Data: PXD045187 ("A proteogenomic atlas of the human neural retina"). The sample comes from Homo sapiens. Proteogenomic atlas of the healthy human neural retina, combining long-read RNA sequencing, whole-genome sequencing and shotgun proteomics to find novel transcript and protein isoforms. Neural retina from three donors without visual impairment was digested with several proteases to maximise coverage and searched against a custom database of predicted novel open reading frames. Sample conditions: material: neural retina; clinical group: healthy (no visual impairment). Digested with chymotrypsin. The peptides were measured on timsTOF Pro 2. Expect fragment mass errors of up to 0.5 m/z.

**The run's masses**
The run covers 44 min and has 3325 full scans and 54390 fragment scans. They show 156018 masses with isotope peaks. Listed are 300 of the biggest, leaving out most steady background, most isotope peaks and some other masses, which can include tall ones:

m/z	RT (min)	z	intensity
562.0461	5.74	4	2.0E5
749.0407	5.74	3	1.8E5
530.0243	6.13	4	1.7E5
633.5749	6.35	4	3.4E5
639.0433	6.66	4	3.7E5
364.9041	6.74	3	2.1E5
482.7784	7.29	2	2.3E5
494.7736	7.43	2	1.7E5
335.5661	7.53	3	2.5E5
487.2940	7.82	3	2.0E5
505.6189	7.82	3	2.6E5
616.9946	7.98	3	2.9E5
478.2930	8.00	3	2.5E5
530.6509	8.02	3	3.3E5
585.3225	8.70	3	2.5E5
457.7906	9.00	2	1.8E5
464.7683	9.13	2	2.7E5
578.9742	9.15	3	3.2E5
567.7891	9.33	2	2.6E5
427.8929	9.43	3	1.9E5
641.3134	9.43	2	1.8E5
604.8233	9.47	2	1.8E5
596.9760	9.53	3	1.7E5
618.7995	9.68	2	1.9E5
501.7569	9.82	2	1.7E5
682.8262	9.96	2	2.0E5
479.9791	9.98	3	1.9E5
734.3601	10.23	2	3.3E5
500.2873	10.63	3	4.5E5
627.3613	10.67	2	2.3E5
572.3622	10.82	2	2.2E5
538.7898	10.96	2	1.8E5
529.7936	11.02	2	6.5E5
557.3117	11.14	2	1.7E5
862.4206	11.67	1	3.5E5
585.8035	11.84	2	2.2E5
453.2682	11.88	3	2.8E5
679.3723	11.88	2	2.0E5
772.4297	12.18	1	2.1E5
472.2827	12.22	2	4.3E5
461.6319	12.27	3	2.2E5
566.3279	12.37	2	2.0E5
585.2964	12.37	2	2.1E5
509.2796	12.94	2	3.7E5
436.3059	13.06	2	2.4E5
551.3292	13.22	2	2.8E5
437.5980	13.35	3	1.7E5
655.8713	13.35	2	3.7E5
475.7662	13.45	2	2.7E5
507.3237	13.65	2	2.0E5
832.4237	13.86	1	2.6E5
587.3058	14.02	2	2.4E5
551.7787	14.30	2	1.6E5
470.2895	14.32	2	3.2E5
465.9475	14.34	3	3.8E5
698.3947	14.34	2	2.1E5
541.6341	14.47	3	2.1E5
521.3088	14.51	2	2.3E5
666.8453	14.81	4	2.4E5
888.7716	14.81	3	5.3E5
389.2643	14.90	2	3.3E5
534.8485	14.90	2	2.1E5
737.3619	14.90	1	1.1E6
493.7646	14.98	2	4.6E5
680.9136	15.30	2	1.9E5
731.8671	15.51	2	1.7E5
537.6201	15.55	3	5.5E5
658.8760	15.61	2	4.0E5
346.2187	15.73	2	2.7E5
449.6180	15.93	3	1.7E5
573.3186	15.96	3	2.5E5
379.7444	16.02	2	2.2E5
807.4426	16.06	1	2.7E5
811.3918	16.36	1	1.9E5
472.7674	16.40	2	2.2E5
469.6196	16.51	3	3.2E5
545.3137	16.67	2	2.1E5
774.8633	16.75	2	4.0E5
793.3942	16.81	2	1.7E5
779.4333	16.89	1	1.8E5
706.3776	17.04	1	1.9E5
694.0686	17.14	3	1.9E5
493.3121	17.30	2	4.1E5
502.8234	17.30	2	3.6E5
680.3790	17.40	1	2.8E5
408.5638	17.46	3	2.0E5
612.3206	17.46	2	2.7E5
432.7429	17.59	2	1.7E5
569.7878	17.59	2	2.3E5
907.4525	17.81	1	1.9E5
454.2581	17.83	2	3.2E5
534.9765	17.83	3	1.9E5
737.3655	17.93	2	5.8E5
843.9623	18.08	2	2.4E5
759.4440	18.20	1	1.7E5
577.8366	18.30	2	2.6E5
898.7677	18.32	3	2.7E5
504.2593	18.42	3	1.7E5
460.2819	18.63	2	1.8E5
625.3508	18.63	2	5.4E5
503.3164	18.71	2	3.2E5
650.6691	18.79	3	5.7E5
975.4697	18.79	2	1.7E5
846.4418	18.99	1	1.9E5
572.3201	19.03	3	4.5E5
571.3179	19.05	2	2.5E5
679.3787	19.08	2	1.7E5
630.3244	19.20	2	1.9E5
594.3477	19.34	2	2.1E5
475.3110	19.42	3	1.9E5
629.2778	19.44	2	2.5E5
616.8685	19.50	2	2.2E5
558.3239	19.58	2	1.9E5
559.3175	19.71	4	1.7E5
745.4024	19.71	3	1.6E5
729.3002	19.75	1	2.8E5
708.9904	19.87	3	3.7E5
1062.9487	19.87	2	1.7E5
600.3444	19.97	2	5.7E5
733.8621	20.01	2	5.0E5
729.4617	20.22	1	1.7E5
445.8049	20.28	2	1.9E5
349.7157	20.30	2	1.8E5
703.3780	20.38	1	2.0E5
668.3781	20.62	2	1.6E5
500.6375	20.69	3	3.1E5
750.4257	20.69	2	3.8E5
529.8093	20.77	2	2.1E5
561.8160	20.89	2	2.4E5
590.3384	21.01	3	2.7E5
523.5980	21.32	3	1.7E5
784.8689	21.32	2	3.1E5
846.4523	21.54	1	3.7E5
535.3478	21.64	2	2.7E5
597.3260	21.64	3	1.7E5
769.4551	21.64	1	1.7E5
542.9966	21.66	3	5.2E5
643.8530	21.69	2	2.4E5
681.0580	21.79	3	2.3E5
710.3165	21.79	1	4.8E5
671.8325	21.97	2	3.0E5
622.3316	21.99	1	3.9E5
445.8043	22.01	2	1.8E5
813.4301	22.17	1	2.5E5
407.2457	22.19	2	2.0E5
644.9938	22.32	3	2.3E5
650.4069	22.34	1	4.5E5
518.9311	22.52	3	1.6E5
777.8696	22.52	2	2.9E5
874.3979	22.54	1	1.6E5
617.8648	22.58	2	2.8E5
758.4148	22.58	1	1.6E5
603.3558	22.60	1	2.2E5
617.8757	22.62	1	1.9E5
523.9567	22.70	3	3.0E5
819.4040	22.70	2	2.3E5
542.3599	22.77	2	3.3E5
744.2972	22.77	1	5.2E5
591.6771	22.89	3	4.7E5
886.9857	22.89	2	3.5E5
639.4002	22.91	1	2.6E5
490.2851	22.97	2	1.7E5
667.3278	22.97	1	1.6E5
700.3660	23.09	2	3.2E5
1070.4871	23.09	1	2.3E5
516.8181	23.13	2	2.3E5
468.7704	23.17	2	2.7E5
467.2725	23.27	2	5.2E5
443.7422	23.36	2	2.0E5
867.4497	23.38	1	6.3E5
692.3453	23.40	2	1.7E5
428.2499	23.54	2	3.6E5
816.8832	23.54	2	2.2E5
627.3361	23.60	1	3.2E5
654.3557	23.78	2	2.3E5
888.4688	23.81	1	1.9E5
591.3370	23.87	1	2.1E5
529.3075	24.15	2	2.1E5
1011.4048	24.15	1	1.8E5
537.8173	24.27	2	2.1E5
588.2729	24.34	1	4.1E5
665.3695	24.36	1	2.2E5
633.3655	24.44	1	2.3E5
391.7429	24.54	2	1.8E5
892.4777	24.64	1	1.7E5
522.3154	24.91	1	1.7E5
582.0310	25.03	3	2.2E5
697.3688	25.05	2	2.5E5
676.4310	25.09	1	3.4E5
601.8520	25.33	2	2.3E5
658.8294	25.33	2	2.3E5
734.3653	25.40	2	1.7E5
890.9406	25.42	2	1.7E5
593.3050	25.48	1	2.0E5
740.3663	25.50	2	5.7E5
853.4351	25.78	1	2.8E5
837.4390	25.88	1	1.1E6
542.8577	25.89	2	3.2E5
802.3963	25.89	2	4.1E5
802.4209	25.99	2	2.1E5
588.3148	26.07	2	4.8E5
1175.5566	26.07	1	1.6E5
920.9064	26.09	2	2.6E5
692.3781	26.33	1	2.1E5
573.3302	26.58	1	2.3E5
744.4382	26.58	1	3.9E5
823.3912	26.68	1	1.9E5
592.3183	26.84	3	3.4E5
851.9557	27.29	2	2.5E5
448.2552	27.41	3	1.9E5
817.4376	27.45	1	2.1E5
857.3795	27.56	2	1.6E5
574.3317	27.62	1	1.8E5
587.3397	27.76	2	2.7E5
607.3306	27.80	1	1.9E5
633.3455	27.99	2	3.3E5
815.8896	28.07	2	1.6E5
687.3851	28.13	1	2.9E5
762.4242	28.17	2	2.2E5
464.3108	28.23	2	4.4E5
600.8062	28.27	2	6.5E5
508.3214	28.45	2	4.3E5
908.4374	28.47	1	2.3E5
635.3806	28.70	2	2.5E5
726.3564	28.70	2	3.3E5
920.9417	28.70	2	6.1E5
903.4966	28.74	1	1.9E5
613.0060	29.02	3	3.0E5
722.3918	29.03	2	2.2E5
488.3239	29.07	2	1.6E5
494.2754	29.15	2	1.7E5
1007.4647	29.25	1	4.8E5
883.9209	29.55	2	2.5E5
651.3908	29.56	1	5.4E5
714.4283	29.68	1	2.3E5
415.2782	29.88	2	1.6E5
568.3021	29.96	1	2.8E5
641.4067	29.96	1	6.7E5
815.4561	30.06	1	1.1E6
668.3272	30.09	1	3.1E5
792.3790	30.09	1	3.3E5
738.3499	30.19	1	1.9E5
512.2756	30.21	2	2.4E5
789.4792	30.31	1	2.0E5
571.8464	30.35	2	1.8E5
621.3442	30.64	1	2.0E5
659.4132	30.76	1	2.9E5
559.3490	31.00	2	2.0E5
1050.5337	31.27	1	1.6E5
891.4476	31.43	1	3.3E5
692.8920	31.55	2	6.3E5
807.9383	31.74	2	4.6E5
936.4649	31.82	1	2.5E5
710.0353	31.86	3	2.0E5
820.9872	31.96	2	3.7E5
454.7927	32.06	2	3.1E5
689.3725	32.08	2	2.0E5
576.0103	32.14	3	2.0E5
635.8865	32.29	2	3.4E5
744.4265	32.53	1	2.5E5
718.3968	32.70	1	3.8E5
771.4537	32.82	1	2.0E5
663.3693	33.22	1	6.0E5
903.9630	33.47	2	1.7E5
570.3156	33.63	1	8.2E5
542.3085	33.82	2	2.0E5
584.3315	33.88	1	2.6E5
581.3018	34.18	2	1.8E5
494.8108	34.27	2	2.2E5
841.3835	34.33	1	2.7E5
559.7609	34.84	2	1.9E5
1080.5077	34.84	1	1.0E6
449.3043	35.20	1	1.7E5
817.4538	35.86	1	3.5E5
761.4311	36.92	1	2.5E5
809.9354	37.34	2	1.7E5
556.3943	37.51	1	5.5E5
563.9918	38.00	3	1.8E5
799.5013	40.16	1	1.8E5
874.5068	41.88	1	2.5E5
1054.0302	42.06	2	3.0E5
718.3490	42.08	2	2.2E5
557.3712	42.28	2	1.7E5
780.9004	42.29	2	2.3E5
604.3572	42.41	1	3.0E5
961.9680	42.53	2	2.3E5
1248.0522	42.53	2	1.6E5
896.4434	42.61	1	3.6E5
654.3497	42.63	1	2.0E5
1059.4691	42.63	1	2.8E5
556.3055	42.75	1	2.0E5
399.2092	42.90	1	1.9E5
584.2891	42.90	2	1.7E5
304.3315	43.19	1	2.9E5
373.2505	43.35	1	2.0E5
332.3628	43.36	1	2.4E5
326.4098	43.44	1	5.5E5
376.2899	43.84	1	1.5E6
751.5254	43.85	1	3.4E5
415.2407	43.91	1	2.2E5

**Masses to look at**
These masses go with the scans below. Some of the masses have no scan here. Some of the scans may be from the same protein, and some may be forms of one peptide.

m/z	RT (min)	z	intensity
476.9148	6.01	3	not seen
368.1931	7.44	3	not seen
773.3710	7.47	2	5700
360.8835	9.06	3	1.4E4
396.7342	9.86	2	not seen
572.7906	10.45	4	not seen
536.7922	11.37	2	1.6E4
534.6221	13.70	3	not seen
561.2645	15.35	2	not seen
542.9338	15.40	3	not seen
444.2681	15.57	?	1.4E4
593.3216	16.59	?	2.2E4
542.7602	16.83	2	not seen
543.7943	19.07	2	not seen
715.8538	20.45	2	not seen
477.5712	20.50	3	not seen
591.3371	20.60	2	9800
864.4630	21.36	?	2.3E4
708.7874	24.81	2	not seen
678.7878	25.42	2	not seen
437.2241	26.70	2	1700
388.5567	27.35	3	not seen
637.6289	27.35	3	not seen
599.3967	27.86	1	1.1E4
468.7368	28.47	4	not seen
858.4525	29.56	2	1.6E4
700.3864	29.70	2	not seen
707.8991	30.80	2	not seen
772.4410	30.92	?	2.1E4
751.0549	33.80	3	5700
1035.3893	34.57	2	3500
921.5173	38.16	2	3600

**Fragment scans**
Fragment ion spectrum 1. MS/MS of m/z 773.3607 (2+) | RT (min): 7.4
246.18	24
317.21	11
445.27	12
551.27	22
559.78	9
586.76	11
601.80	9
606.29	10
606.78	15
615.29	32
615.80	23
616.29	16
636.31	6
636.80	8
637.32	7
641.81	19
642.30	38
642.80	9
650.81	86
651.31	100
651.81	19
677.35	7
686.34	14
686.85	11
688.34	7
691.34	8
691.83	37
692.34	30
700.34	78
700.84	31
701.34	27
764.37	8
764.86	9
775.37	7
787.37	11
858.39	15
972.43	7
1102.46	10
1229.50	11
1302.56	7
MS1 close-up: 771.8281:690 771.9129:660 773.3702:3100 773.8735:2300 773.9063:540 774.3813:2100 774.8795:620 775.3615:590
Peak identities:
y2+ +VQ 246.18
y3+ +A 317.21
y4+ +Q 445.27
y6+ +NE 688.34
b7+ 700.34
b8+ +S 787.37
b9+ +A 858.39
b11++ +NE 551.27
b12+ +Q 1229.50
b12++ 615.29
b13++ +A 650.81
y13-H2O+ 1302.56
p-H2O++ 764.37
Proposed sequence: KPQDSGSSANEQAVQ
Chance of being right: 0.99

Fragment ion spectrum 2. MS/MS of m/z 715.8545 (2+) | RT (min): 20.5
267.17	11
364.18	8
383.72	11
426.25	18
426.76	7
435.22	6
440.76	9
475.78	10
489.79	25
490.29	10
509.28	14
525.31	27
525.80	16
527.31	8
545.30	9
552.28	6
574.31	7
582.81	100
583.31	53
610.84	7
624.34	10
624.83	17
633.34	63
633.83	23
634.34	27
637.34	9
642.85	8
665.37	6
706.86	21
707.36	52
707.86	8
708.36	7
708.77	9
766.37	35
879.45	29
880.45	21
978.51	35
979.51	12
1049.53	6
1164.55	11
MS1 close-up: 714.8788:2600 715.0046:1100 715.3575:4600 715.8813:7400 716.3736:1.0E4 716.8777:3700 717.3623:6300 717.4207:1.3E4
Peak identities:
y2+ +TF 267.17
y5+ +VAD 552.28
b4+ 509.28
b6+ +GA 637.34
b7+ +E 766.37
b7++ 383.72
b8+ +I 879.45
b9+ +V 978.51
b9++ 489.79
b10+ +A 1049.53
b10++ 525.31
b11+ +D 1164.55
b11++ 582.81
b12++ +T 633.34
y3-H2O+ 364.18
y4-H2O+ 435.22
p-H2O++ 706.86
b9+ isotope 979.51
Proposed sequence: TNHRGAEIVADTF
Chance of being right: 0.99

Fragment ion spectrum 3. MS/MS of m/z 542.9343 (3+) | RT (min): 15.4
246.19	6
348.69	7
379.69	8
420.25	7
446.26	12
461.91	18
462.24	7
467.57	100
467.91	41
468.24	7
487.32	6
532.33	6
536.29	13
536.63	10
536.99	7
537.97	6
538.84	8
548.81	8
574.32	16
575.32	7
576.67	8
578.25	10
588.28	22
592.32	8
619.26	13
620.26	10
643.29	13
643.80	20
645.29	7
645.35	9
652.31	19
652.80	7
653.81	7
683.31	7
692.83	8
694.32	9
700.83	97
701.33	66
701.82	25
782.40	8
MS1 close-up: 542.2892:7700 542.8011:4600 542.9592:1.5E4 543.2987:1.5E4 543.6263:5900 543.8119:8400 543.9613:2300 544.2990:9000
Peak identities: nothing assigned
Proposed sequence: no reliable match

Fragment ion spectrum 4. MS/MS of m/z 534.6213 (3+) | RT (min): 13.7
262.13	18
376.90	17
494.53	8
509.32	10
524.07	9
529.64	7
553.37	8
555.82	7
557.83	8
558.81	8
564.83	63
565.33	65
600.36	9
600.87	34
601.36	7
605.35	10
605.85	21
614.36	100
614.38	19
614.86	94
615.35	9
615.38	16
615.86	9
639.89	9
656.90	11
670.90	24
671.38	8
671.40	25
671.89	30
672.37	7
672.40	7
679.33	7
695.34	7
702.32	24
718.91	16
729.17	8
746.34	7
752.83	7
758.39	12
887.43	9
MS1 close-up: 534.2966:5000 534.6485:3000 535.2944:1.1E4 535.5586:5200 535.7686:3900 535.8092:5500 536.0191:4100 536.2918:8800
Peak identities:
y10++ 494.53
y12++ +IQ 614.86
y13++ +E 679.33
b13++ 671.89
Proposed sequence: LMEIQVNGGTVAEKL
Chance of being right: 0.30
Lower-ranked matches: GDKVNSLGETAERLI, 0.05
The evidence is split between these peptides.

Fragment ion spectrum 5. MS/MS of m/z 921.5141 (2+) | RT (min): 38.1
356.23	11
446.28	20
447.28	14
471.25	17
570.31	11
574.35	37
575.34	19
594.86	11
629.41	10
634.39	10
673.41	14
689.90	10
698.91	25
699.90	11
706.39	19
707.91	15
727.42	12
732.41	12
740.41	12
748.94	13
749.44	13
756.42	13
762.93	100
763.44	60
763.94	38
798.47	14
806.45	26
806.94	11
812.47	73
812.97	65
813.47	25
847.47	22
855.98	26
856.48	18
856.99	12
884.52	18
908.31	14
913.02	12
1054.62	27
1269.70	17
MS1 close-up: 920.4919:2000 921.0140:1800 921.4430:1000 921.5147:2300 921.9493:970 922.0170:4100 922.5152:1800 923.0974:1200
Peak identities:
y4+ 446.28
y5+ +Q 574.35
y6+ +V 673.41
y13++ 706.39
b8+ 884.52
b10+ +GI 1054.62
b13++ +DVQ 698.91
b14++ +Q 762.93
b15++ +V 812.47
a6+ 629.41
b16++ or y16-H2O++ 855.98
y5+ isotope 575.34
Proposed sequence: ITTDLLARGIDVQQVSL
Chance of being right: 0.98

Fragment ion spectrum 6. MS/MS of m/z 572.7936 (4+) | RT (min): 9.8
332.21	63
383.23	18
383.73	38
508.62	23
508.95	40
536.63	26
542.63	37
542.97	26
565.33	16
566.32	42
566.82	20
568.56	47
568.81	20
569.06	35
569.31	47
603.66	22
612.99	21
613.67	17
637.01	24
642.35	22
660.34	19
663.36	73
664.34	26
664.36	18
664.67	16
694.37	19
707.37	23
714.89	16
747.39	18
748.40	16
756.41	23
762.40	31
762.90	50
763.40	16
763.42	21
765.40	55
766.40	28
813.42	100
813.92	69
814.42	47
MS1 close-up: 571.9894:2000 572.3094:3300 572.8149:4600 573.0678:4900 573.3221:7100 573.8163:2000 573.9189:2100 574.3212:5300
Peak identities:
y5+ 566.32
y6+ +P 663.36
y6++ 332.21
y14++ 762.40
y14+++ 508.95
b5+ 565.33
b6+ +E 694.37
b7+ +A 765.40
b7++ 383.23
b14++ 756.41
b15++ +N 813.42
b7-H2O+ or b14-H2O++ 747.39
p-H2O++++ 568.56
y6+ isotope 664.34
b7+ isotope 766.40
Proposed sequence: GIKHEEAPGHRPTTNPNASKF
Chance of being right: 0.90

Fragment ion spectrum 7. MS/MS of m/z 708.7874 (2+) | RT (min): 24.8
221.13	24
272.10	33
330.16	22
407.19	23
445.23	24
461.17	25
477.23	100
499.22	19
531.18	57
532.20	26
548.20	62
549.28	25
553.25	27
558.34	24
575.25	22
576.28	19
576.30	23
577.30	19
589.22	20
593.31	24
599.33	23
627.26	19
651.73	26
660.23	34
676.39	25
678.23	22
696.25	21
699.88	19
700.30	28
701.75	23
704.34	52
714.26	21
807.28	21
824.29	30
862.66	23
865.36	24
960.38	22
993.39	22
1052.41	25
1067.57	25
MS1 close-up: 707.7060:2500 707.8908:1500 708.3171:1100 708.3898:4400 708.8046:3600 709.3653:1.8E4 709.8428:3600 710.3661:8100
Peak identities:
y5+ 553.25
b4+ 477.23
b5+ +V 576.30
b6+ +Q 704.34
b8+ +C(+57.02)E 993.39
y4-NH3+ 407.19
y6-NH3+ 696.25
y7-NH3+ 824.29
y9-NH3+ 1052.41
b3-H2O+ 330.16
b5-H2O+ 558.34
a5+ 548.20
p-H2O++ 699.88
Proposed sequence: FAEEVQC(+57.02)EGNSF
Chance of being right: 0.90

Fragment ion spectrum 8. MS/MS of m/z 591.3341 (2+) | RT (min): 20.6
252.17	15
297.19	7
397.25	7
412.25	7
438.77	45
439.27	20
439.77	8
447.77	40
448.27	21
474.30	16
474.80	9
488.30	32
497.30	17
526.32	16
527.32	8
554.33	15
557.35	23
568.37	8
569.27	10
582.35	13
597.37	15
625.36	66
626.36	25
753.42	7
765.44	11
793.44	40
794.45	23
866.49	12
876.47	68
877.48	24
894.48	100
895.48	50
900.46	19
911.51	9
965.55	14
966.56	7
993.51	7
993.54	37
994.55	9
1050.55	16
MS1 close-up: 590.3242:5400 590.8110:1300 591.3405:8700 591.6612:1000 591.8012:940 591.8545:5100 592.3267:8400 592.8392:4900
Peak identities:
y6+ 557.35
b5+ 554.33
b6+ +A 625.36
b8+ +PA 793.44
b8++ 397.25
b9+ +T 894.48
b9++ 447.77
b10+ +V 993.54
b10++ 497.30
b11+ +G 1050.55
b9-H2O+ 876.47
a5+ 526.32
a6+ 597.37
a8+ 765.44
a9+ 866.49
a10+ 965.55
p-H2O++ 582.35
b6+ isotope 626.36
b8+ isotope 794.45
b9+ isotope 895.48
b10+ isotope 994.55
Proposed sequence: TARPQAPATVGL
Chance of being right: 0.99

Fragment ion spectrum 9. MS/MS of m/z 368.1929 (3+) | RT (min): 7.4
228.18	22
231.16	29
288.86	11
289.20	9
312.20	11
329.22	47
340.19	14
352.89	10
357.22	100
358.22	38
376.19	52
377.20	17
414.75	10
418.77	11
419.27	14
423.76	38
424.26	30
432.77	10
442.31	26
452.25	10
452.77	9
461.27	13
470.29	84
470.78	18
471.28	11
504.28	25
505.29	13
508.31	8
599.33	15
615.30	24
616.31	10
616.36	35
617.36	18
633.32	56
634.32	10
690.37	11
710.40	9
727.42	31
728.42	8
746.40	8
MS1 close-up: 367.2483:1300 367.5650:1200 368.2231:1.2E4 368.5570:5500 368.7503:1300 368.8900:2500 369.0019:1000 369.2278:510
Peak identities:
y3+ +HGY 376.19
y4+ +K 504.28
y5+ +E 633.32
y6+ +L 746.40
b2+ +RA 228.18
b3+ +E 357.22
b4+ +L 470.29
b5+ +E 599.33
b6+ +K 727.42
b7++ +H 432.77
b8++ +G 461.27
b3-NH3+ 340.19
b7-H2O++ 423.76
a3+ 329.22
b4-H2O+ or b8-H2O++ 452.25
y3+ isotope 377.20
y5+ isotope 634.32
b6+ isotope 728.42
Proposed sequence: RAELEKHGY
Chance of being right: 0.99

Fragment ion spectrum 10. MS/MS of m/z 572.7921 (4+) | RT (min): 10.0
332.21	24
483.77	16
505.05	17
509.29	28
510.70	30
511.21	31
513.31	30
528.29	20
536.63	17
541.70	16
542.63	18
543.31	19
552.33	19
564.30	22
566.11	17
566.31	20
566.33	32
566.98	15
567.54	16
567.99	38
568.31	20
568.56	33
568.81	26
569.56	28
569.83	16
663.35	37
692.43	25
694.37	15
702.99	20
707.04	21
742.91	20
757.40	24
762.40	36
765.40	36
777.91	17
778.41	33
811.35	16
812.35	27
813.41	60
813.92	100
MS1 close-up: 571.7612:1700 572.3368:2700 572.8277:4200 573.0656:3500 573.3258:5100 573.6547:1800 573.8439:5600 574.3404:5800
The same precursor as scan 6 and at about the same time. Recurring here: scan 6's b6+, b7+, b15++, y5+, y6+, y6++ and y14++.
Peak identities:
y5+ 566.33
y6+ +P 663.35
y6++ 332.21
y14++ 762.40
y19+++ 707.04
b6+ 694.37
b7+ +A 765.40
b15++ 813.41
p-H2O++++ 568.56
Proposed sequence: GIKHEEAPGHRPTTNPNASKF
Chance of being right: 0.90

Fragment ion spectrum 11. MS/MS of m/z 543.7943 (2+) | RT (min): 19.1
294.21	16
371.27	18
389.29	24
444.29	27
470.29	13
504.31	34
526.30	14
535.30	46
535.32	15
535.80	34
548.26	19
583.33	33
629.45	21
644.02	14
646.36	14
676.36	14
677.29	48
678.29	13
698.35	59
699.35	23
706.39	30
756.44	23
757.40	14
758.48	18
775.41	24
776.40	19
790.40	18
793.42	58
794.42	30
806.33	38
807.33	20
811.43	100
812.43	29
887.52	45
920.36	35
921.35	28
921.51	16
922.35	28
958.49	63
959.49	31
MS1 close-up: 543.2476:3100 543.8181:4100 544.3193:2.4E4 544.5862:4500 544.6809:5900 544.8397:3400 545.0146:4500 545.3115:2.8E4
Peak identities:
y2+ +KF 294.21
y5+ +TTS 583.33
y6+ +D 698.35
y7+ +I 811.43
y8+ +F 958.49
b3+ +KFI 389.29
b4+ +D 504.31
b6+ +TT 706.39
b7+ +S 793.42
b3-H2O+ 371.27
b7-H2O+ 775.41
y6+ isotope 699.35
y7+ isotope 812.43
y8+ isotope 959.49
Proposed sequence: KFIDTTSKF
Chance of being right: 0.99

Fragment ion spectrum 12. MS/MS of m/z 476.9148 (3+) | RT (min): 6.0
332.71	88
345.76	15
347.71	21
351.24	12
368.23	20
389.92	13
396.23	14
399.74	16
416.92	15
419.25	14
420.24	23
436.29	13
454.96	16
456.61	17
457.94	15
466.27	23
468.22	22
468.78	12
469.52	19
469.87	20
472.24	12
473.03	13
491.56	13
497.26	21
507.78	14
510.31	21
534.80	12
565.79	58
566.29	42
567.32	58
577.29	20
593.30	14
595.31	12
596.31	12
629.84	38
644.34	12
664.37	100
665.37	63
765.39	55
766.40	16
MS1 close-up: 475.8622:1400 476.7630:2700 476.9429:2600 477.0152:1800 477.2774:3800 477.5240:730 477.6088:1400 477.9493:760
Peak identities:
y4+ 510.31
y5+ +G 567.32
y6+ +P 664.37
y6++ 332.71
y7++ +A 368.23
y9++ +EE 497.26
y10++ +H 565.79
y11++ +K 629.84
b4+ 436.29
b6++ +EE 347.71
b7+ +A 765.39
b4-NH3+ 419.25
b7+ isotope 766.40
Proposed sequence: GIKHEEAPGHRPT
Chance of being right: 0.99

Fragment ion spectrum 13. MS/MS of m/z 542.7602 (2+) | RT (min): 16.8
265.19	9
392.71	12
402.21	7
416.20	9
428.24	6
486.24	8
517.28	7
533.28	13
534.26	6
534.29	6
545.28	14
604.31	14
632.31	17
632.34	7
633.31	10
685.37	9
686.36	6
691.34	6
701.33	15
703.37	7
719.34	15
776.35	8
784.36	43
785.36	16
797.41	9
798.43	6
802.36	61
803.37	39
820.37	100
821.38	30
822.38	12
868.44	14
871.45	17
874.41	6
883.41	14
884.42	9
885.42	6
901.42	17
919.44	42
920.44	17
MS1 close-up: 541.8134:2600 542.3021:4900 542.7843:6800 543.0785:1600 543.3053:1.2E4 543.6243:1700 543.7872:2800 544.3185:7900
Peak identities:
y2+ +VF 265.19
y7+ 797.41
y8+ +A 868.44
b4+ 416.20
b5+ +E 545.28
b6+ +S 632.31
b7+ +S 719.34
b8+ +T 820.37
b9+ +V 919.44
b7-H2O+ 701.33
b8-H2O+ 802.36
b9-H2O+ 901.42
a5+ 517.28
a6+ 604.31
a7+ 691.34
b8-H2O+ isotope 803.37
b8+ isotope 821.38
b9+ isotope 920.44
Proposed sequence: TDAKESSTVF
Chance of being right: 0.99

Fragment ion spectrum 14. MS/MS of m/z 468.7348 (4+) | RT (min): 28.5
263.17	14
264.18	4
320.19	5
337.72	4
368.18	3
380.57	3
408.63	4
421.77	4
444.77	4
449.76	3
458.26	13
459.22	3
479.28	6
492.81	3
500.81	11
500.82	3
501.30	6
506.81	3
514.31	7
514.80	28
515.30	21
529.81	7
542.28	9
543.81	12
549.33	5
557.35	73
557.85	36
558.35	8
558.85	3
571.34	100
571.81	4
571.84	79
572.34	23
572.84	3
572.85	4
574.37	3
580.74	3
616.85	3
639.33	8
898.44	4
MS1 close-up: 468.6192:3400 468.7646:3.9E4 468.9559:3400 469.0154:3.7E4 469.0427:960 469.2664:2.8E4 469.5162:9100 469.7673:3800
Peak identities:
y6+ 639.33
b9++ 543.81
y10++ or b8++ 515.30
Proposed sequence: (-17.03)-QRFYHKADGM(+15.99)LHISGL
Chance of being right: 0.90

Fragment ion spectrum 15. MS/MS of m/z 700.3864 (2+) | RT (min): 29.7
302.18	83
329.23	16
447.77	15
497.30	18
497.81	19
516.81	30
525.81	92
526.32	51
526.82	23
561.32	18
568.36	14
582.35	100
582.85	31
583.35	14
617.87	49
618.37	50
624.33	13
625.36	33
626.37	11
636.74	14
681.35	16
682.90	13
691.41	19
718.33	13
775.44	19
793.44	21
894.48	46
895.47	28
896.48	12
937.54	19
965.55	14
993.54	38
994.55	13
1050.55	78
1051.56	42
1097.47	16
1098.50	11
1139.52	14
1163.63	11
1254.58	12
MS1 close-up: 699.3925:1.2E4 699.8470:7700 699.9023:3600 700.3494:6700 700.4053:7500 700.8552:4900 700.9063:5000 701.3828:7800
Relative to scan 8, the neutral mass is about 218.10 Da heavier. Recurring here: scan 8's b6+, b8+, b9+, b9++, b10+, b10++ and b11+. Shifted by that mass: that scan's y6+ to 775.44 (y8+ here).
Peak identities:
y8+ 775.44
b3+ +TAR 329.23
b6+ +PQA 625.36
b8+ +PA 793.44
b9+ +T 894.48
b9++ 447.77
b10+ +V 993.54
b10++ 497.30
b11+ +G 1050.55
b11++ 525.81
b12+ +L 1163.63
b12++ 582.35
b13++ +A 617.87
a10+ 965.55
p-H2O++ 691.41
b6+ isotope 626.37
b9+ isotope 895.47
b10+ isotope 994.55
b11+ isotope 1051.56
Proposed sequence: TARPQAPATVGLAF
Chance of being right: 0.99

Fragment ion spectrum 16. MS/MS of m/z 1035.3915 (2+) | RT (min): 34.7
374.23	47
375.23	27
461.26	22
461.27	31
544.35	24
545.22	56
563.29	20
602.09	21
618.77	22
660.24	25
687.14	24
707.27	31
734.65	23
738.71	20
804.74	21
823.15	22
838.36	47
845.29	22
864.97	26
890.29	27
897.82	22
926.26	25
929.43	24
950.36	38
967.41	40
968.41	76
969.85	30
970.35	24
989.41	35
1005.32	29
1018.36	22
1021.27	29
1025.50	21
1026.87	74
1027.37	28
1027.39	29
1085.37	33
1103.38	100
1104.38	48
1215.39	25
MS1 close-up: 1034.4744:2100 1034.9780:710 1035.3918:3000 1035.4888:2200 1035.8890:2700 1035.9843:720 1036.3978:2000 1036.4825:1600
Peak identities:
y3+ +NQL 374.23
y4+ +S 461.27
y7+ +DDF 838.36
y8+ +E 967.41
b4+ 545.22
b5+ +D 660.24
b7+ +DD 890.29
b9+ +NV 1103.38
y8-NH3+ 950.36
b9-H2O+ 1085.37
b10-NH3+ 1215.39
p-H2O++ 1026.87
p-NH3++ 1027.37
b9+ isotope 1104.38
Proposed sequence: EDNWDDDNVEDDFSNQL
Chance of being right: 0.90

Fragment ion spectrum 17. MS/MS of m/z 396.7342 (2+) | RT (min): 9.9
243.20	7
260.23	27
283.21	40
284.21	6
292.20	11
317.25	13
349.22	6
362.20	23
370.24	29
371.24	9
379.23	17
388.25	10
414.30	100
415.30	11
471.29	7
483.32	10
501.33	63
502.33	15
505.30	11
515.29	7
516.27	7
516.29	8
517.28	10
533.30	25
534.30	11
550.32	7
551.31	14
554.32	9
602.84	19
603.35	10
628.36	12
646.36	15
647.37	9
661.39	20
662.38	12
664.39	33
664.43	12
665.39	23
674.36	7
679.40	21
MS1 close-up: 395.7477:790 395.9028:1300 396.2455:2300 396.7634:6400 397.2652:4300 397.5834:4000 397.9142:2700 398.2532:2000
Peak identities:
y2+ +KL 260.23
y3+ +G 317.25
y4+ +P 414.30
y5+ +S 501.33
y6+ +Y 664.39
b2+ +KY 292.20
b3+ +S 379.23
b5+ +PG 533.30
b6+ +K 661.39
y2-NH3+ 243.20
y5-H2O+ 483.32
y6-H2O+ 646.36
b3-NH3+ 362.20
b5-H2O+ 515.29
b5-NH3+ 516.29
y4+ isotope 415.30
y5+ isotope 502.33
b5+ isotope 534.30
Proposed sequence: KYSPGKL
Chance of being right: 0.98

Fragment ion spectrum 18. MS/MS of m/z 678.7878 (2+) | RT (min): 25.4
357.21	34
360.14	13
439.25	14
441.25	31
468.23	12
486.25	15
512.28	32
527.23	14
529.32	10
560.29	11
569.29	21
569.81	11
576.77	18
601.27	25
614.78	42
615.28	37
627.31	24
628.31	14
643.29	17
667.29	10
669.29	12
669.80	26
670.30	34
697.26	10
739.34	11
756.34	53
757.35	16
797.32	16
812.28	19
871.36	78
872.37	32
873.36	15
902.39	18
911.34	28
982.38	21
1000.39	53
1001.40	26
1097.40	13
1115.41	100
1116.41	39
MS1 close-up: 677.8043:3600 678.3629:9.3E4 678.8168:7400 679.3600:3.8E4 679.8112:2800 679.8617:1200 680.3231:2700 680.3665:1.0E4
Peak identities:
y3+ +HVW 441.25
y4+ +A 512.28
y5+ +D 627.31
y6+ +E 756.34
y7+ +D 871.36
y8+ +E 1000.39
y9+ +D 1115.41
y10++ +L 614.78
y11++ +G 643.29
b4+ 357.21
b5+ +E 486.25
b6+ +D 601.27
b10++ 527.23
b11++ +V 576.77
y8-H2O+ 982.38
y9-H2O+ 1097.40
b5-H2O+ 468.23
p-H2O++ 669.80
y6+ isotope 757.35
y7+ isotope 872.37
y8+ isotope 1001.40
y9+ isotope 1116.41
Proposed sequence: AGLDEDEDAHVW
Chance of being right: 0.99

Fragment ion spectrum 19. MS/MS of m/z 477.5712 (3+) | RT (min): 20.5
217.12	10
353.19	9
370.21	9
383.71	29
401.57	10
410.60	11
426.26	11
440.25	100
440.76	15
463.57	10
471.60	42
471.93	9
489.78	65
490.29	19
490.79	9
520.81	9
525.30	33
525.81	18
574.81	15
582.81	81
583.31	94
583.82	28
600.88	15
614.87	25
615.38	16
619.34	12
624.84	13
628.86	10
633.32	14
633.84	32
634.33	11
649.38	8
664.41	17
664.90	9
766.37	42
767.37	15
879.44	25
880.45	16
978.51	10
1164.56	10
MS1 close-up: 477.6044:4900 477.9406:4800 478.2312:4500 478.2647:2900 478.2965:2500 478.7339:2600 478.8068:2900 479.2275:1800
The same neutral mass as scan 2, in a different charge state and at about the same time. Recurring here: that scan's b7++, b8+, b9+, b9++, b10++, b11+, b11++ and b12++.
Peak identities:
b3+ +TNH 353.19
b7+ 766.37
b7++ 383.71
b8+ +I 879.44
b8++ 440.25
b9+ +V 978.51
b9++ 489.78
b10++ +A 525.30
b11+ +D 1164.56
b11++ 582.81
b12++ +T 633.32
b6-H2O+ 619.34
p-H2O+++ 471.60
b7+ isotope 767.37
b8+ isotope 880.45
Proposed sequence: TNHRGAEIVADTF
Chance of being right: 0.99

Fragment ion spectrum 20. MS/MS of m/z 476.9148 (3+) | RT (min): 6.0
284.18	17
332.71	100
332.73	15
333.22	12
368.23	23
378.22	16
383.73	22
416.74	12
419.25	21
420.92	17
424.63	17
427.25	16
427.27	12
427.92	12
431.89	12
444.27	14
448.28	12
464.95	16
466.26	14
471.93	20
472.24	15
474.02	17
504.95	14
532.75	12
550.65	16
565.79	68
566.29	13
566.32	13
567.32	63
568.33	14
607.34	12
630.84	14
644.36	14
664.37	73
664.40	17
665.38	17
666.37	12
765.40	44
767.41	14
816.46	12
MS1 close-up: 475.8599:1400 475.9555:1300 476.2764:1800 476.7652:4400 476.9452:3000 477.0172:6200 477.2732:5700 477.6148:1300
Same precursor as scan 12 and at about the same time. Recurring here: that scan's b7+, y5+, y6+, y6++, y7++ and y10++.
Peak identities:
y5+ 567.32
y5++ 284.18
y6+ +P 664.37
y6++ 332.71
y7++ +A 368.23
y10++ +HEE 565.79
b7+ 765.40
b8++ +P 431.89
b4-NH3+ 419.25
y5+ isotope 568.33
Proposed sequence: GIKHEEAPGHRPT
Chance of being right: 0.90

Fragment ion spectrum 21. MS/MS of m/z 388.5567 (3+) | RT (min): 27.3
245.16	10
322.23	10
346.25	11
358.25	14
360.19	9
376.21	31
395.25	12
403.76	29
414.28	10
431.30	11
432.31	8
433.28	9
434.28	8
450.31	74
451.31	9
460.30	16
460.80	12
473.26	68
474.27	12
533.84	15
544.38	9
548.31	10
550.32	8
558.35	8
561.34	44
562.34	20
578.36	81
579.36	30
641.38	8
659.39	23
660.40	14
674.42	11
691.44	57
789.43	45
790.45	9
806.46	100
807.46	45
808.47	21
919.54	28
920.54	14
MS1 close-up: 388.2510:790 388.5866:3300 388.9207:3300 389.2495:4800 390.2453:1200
Peak identities:
y2+ +RF 322.23
y3+ +K 450.31
y4+ +Q 578.36
y5+ +I 691.44
y5++ 346.25
y6+ +D 806.46
y6++ 403.76
y7+ +L 919.54
y7++ 460.30
y8++ +F 533.84
b2+ +PF 245.16
b3+ +L 358.25
b4+ +D 473.26
y3-NH3+ 433.28
y5-NH3+ 674.42
y3+ isotope 451.31
b4+ isotope 474.27
y4+ isotope 579.36
y6+ isotope 807.46
y7+ isotope 920.54
Proposed sequence: PFLDIQKRF
Chance of being right: 0.99

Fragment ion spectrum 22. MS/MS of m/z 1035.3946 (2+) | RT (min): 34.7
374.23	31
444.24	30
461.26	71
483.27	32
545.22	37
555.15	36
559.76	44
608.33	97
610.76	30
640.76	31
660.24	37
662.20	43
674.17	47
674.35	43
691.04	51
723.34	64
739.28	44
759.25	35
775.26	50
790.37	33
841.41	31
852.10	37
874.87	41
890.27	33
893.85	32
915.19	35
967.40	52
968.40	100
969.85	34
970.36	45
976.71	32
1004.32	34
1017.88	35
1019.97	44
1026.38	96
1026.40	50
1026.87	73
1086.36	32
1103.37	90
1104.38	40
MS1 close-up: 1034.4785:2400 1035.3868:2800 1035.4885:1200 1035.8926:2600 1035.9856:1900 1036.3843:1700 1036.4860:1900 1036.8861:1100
Same precursor as scan 16 and at about the same time. Recurring here: scan 16's b4+, b5+, b7+, b9+, y3+, y4+ and y8+.
Peak identities:
y3+ +NQL 374.23
y4+ +S 461.26
y5+ +F 608.33
y6+ +D 723.34
y8+ +ED 967.40
b4+ 545.22
b5+ +D 660.24
b6+ +D 775.26
b7+ +D 890.27
b8+ +N 1004.32
b9+ +V 1103.37
p-H2O++ 1026.38
b9+ isotope 1104.38
Proposed sequence: EDNWDDDNVEDDFSNQL
Chance of being right: 0.99

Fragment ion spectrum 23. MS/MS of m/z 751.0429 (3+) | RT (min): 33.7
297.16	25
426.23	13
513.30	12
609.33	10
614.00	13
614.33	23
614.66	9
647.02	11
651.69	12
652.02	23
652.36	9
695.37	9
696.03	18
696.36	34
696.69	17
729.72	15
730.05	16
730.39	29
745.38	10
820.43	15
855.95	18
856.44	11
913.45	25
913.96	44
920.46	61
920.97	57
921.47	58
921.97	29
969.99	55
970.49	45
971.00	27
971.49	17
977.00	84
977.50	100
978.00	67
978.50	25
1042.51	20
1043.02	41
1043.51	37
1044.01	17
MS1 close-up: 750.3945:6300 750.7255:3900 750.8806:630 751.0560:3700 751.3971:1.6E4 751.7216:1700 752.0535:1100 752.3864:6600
Peak identities:
y2+ +MF 297.16
b17++ 855.95
b18++ +E 920.46
b19++ +L 977.50
b19+++ 652.02
b20++ +M 1043.02
Proposed sequence: ARGLEPERIIGATDSSGELMF with an M+2 precursor
Chance of being right: 0.60

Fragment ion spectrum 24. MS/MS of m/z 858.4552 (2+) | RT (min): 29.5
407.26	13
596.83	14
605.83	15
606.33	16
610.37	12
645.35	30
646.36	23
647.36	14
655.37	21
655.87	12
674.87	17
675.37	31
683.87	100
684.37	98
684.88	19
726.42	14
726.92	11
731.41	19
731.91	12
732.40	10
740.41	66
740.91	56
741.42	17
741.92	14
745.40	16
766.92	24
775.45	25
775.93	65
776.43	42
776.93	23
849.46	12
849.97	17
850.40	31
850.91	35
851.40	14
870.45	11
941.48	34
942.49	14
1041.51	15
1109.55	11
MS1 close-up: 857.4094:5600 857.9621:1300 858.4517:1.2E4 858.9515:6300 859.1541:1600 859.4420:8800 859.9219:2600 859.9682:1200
Against scan 15, the neutral mass is about 316.14 Da heavier. Recurring here: that scan's y8+. Shifted by that mass, divided by the ion's charge: that scan's b3+ to 645.35 (b6+ here), b6+ to 941.48 (b9+ here), b8+ to 1109.55 (b11+ here), b11++ to 683.87 (b14++ here), b12++ to 740.41 (b15++ here).
Peak identities:
y4+ 407.26
y8+ 775.45
b6+ 645.35
b8+ +PQ 870.45
b9+ +A 941.48
b11+ +PA 1109.55
b14++ +TVG 683.87
b15++ +L 740.41
b16++ +A 775.93
p-H2O++ 849.46
p-NH3++ 850.40
b9+ isotope 942.49
Proposed sequence: TSQTARPQAPATVGLAF
Chance of being right: 0.99

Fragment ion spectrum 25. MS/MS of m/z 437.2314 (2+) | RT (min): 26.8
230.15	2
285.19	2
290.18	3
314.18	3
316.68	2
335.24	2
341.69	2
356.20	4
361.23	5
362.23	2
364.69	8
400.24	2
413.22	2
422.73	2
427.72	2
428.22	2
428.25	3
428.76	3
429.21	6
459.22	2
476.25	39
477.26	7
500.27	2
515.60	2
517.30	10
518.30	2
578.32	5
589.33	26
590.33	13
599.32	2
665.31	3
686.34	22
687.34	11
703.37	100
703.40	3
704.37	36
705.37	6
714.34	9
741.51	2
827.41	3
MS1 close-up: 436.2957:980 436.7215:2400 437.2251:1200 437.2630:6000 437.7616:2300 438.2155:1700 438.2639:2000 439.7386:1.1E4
Peak identities:
y2+ +RW 361.23
y3+ +D 476.25
y4+ +I 589.33
y5+ +N 703.37
b3+ +GLN 285.19
y5-NH3+ 686.34
p-H2O++ 428.25
y2+ isotope 362.23
y3+ isotope 477.26
y4+ isotope 590.33
y5-NH3+ isotope 687.34
Proposed sequence: GLNIDRW
Chance of being right: 0.99

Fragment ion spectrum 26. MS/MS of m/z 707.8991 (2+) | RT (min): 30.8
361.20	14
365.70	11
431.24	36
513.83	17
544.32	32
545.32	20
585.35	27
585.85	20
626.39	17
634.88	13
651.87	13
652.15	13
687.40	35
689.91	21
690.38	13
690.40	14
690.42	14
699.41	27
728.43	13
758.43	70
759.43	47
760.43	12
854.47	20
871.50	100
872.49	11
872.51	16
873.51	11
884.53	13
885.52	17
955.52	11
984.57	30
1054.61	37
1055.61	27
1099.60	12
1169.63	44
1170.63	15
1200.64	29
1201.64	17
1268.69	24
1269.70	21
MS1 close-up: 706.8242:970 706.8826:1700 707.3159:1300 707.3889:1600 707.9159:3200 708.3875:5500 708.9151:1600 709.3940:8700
Peak identities:
y3+ +DVQ 361.20
y6+ +RGI 687.40
y7+ +A 758.43
y8+ +L 871.50
y9+ +L 984.57
y10+ +D 1099.60
y11+ +T 1200.64
b4+ 431.24
b5+ +L 544.32
b7+ +LA 728.43
b8+ +R 884.53
b10+ +GI 1054.61
b11+ +D 1169.63
b11++ 585.35
b12+ +V 1268.69
b12++ 634.88
y8-NH3+ 854.47
y8+ isotope 872.49
b10+ isotope 1055.61
b11+ isotope 1170.63
y11+ isotope 1201.64
b12+ isotope 1269.70
Proposed sequence: ITTDLLARGIDVQ
Chance of being right: 0.99

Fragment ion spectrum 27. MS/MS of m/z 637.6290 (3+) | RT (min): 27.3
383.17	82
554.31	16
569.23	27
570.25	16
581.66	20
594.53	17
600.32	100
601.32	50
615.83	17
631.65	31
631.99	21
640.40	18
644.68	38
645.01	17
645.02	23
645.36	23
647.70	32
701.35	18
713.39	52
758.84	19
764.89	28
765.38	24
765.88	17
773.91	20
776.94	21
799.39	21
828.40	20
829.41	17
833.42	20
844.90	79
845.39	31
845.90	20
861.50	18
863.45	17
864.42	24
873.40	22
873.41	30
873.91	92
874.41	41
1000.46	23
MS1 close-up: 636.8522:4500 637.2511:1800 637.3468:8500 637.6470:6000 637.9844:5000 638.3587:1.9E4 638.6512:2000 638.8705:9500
Peak identities:
y3+ +C(+57.02)GF 383.17
y5+ +GE 569.23
y14++ 776.94
b5+ 600.32
b6+ +L 713.39
b7+ +D 828.40
b9+ +DG 1000.46
b14++ 764.89
b15++ +C(+57.02) 844.90
b16++ +G 873.41
b16-H2O++ 864.42
p-H2O+++ 631.65
b5+ isotope 601.32
Proposed sequence: KDDQLLDDGKTLGEC(+57.02)GF
Chance of being right: 0.99

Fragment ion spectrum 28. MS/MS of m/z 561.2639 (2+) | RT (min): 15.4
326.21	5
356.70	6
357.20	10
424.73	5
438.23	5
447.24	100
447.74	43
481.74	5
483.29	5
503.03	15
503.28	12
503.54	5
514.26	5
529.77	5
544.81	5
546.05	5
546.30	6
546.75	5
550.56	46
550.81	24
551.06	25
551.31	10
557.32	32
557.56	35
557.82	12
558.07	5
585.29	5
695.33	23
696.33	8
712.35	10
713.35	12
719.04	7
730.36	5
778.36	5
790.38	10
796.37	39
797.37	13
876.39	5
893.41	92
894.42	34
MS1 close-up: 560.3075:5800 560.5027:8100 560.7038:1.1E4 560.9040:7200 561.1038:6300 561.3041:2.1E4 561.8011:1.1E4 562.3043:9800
Peak identities:
y5+ 695.33
y6+ +T 796.37
y7+ +P 893.41
y7++ 447.24
b3+ +DLP 326.21
y6-H2O+ 778.36
y7-NH3+ 876.39
y5+ isotope 696.33
y6+ isotope 797.37
y7+ isotope 894.42
Proposed sequence: DLPTNRENY
Chance of being right: 0.99

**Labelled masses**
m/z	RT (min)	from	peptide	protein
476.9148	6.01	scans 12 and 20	GIKHEEAPGHRPT	CSRP1
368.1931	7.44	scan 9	RAELEKHGY	SEM1
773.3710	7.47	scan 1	KPQDSGSSANEQAVQ	ELOB
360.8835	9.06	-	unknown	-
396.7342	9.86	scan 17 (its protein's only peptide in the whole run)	KYSPGKL	MXRA7 (rests on one peptide)
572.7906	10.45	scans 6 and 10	GIKHEEAPGHRPTTNPNASKF	CSRP1
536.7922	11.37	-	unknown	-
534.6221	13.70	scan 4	LMEIQVNGGTVAEKL (only a guess)	RPL3, if the peptide is right
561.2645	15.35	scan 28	DLPTNRENY	EIF4A1 (or a close relative)
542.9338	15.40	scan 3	unknown	-
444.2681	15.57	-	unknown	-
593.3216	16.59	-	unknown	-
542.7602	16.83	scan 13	TDAKESSTVF	ELOB
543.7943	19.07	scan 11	KFIDTTSKF	RPL3 (or a close relative)
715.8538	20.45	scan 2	TNHRGAEIVADTF	DDAH2
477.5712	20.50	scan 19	TNHRGAEIVADTF	DDAH2
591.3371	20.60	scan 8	TARPQAPATVGL	ELOB
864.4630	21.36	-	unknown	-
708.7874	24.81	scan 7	FAEEVQC(+57.02)EGNSF	CSRP1
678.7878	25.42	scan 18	AGLDEDEDAHVW	SEM1
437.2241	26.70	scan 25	GLNIDRW	NDUFS5
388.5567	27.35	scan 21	PFLDIQKRF	NDUFS5
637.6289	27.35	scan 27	KDDQLLDDGKTLGEC(+57.02)GF	ELOB
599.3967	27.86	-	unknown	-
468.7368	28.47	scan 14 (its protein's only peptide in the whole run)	(-17.03)-QRFYHKADGM(+15.99)LHISGL	MXRA5 (rests on one peptide)
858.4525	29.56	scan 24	TSQTARPQAPATVGLAF	ELOB
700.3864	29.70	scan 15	TARPQAPATVGLAF	ELOB
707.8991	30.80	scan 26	ITTDLLARGIDVQ	EIF4A1 (or a close relative)
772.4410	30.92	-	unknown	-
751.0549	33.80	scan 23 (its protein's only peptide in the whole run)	ARGLEPERIIGATDSSGELMF with an M+2 precursor (uncertain)	CBX1, if the peptide is right (rests on one peptide)
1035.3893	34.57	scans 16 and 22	EDNWDDDNVEDDFSNQL	SEM1
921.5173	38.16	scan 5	ITTDLLARGIDVQQVSL	EIF4A1 (or a close relative)

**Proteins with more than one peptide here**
- Scans 1, 8, 13, 15, 24 and 27: 6 peptides of Elongin-B (ELOB, Q15370). These scans cover residues 16-25, 46-79 and 104-118 of its 118 residues.
- Scans 5, 26 and 28: 3 peptides of Eukaryotic initiation factor 4A-I (EIF4A1, P60842). These scans cover residues 327-343 and 348-356 of its 406 residues. Each could also come from a close relative.
- Scans 6, 7, 10, 12 and 20: 3 peptides of Cysteine and glycine-rich protein 1 (CSRP1, P21291). These scans cover residues 19-30 and 89-109 of its 193 residues.
- Scans 9, 16, 18 and 22: 3 peptides of 26S proteasome complex subunit SEM1 (SEM1, P60896). These scans cover residues 28-65 of its 70 residues.
- Scans 21 and 25: 2 peptides of NADH dehydrogenase [ubiquinone] iron-sulfur protein 5 (NDUFS5, O43920). These scans cover residues 2-17 of its 106 residues.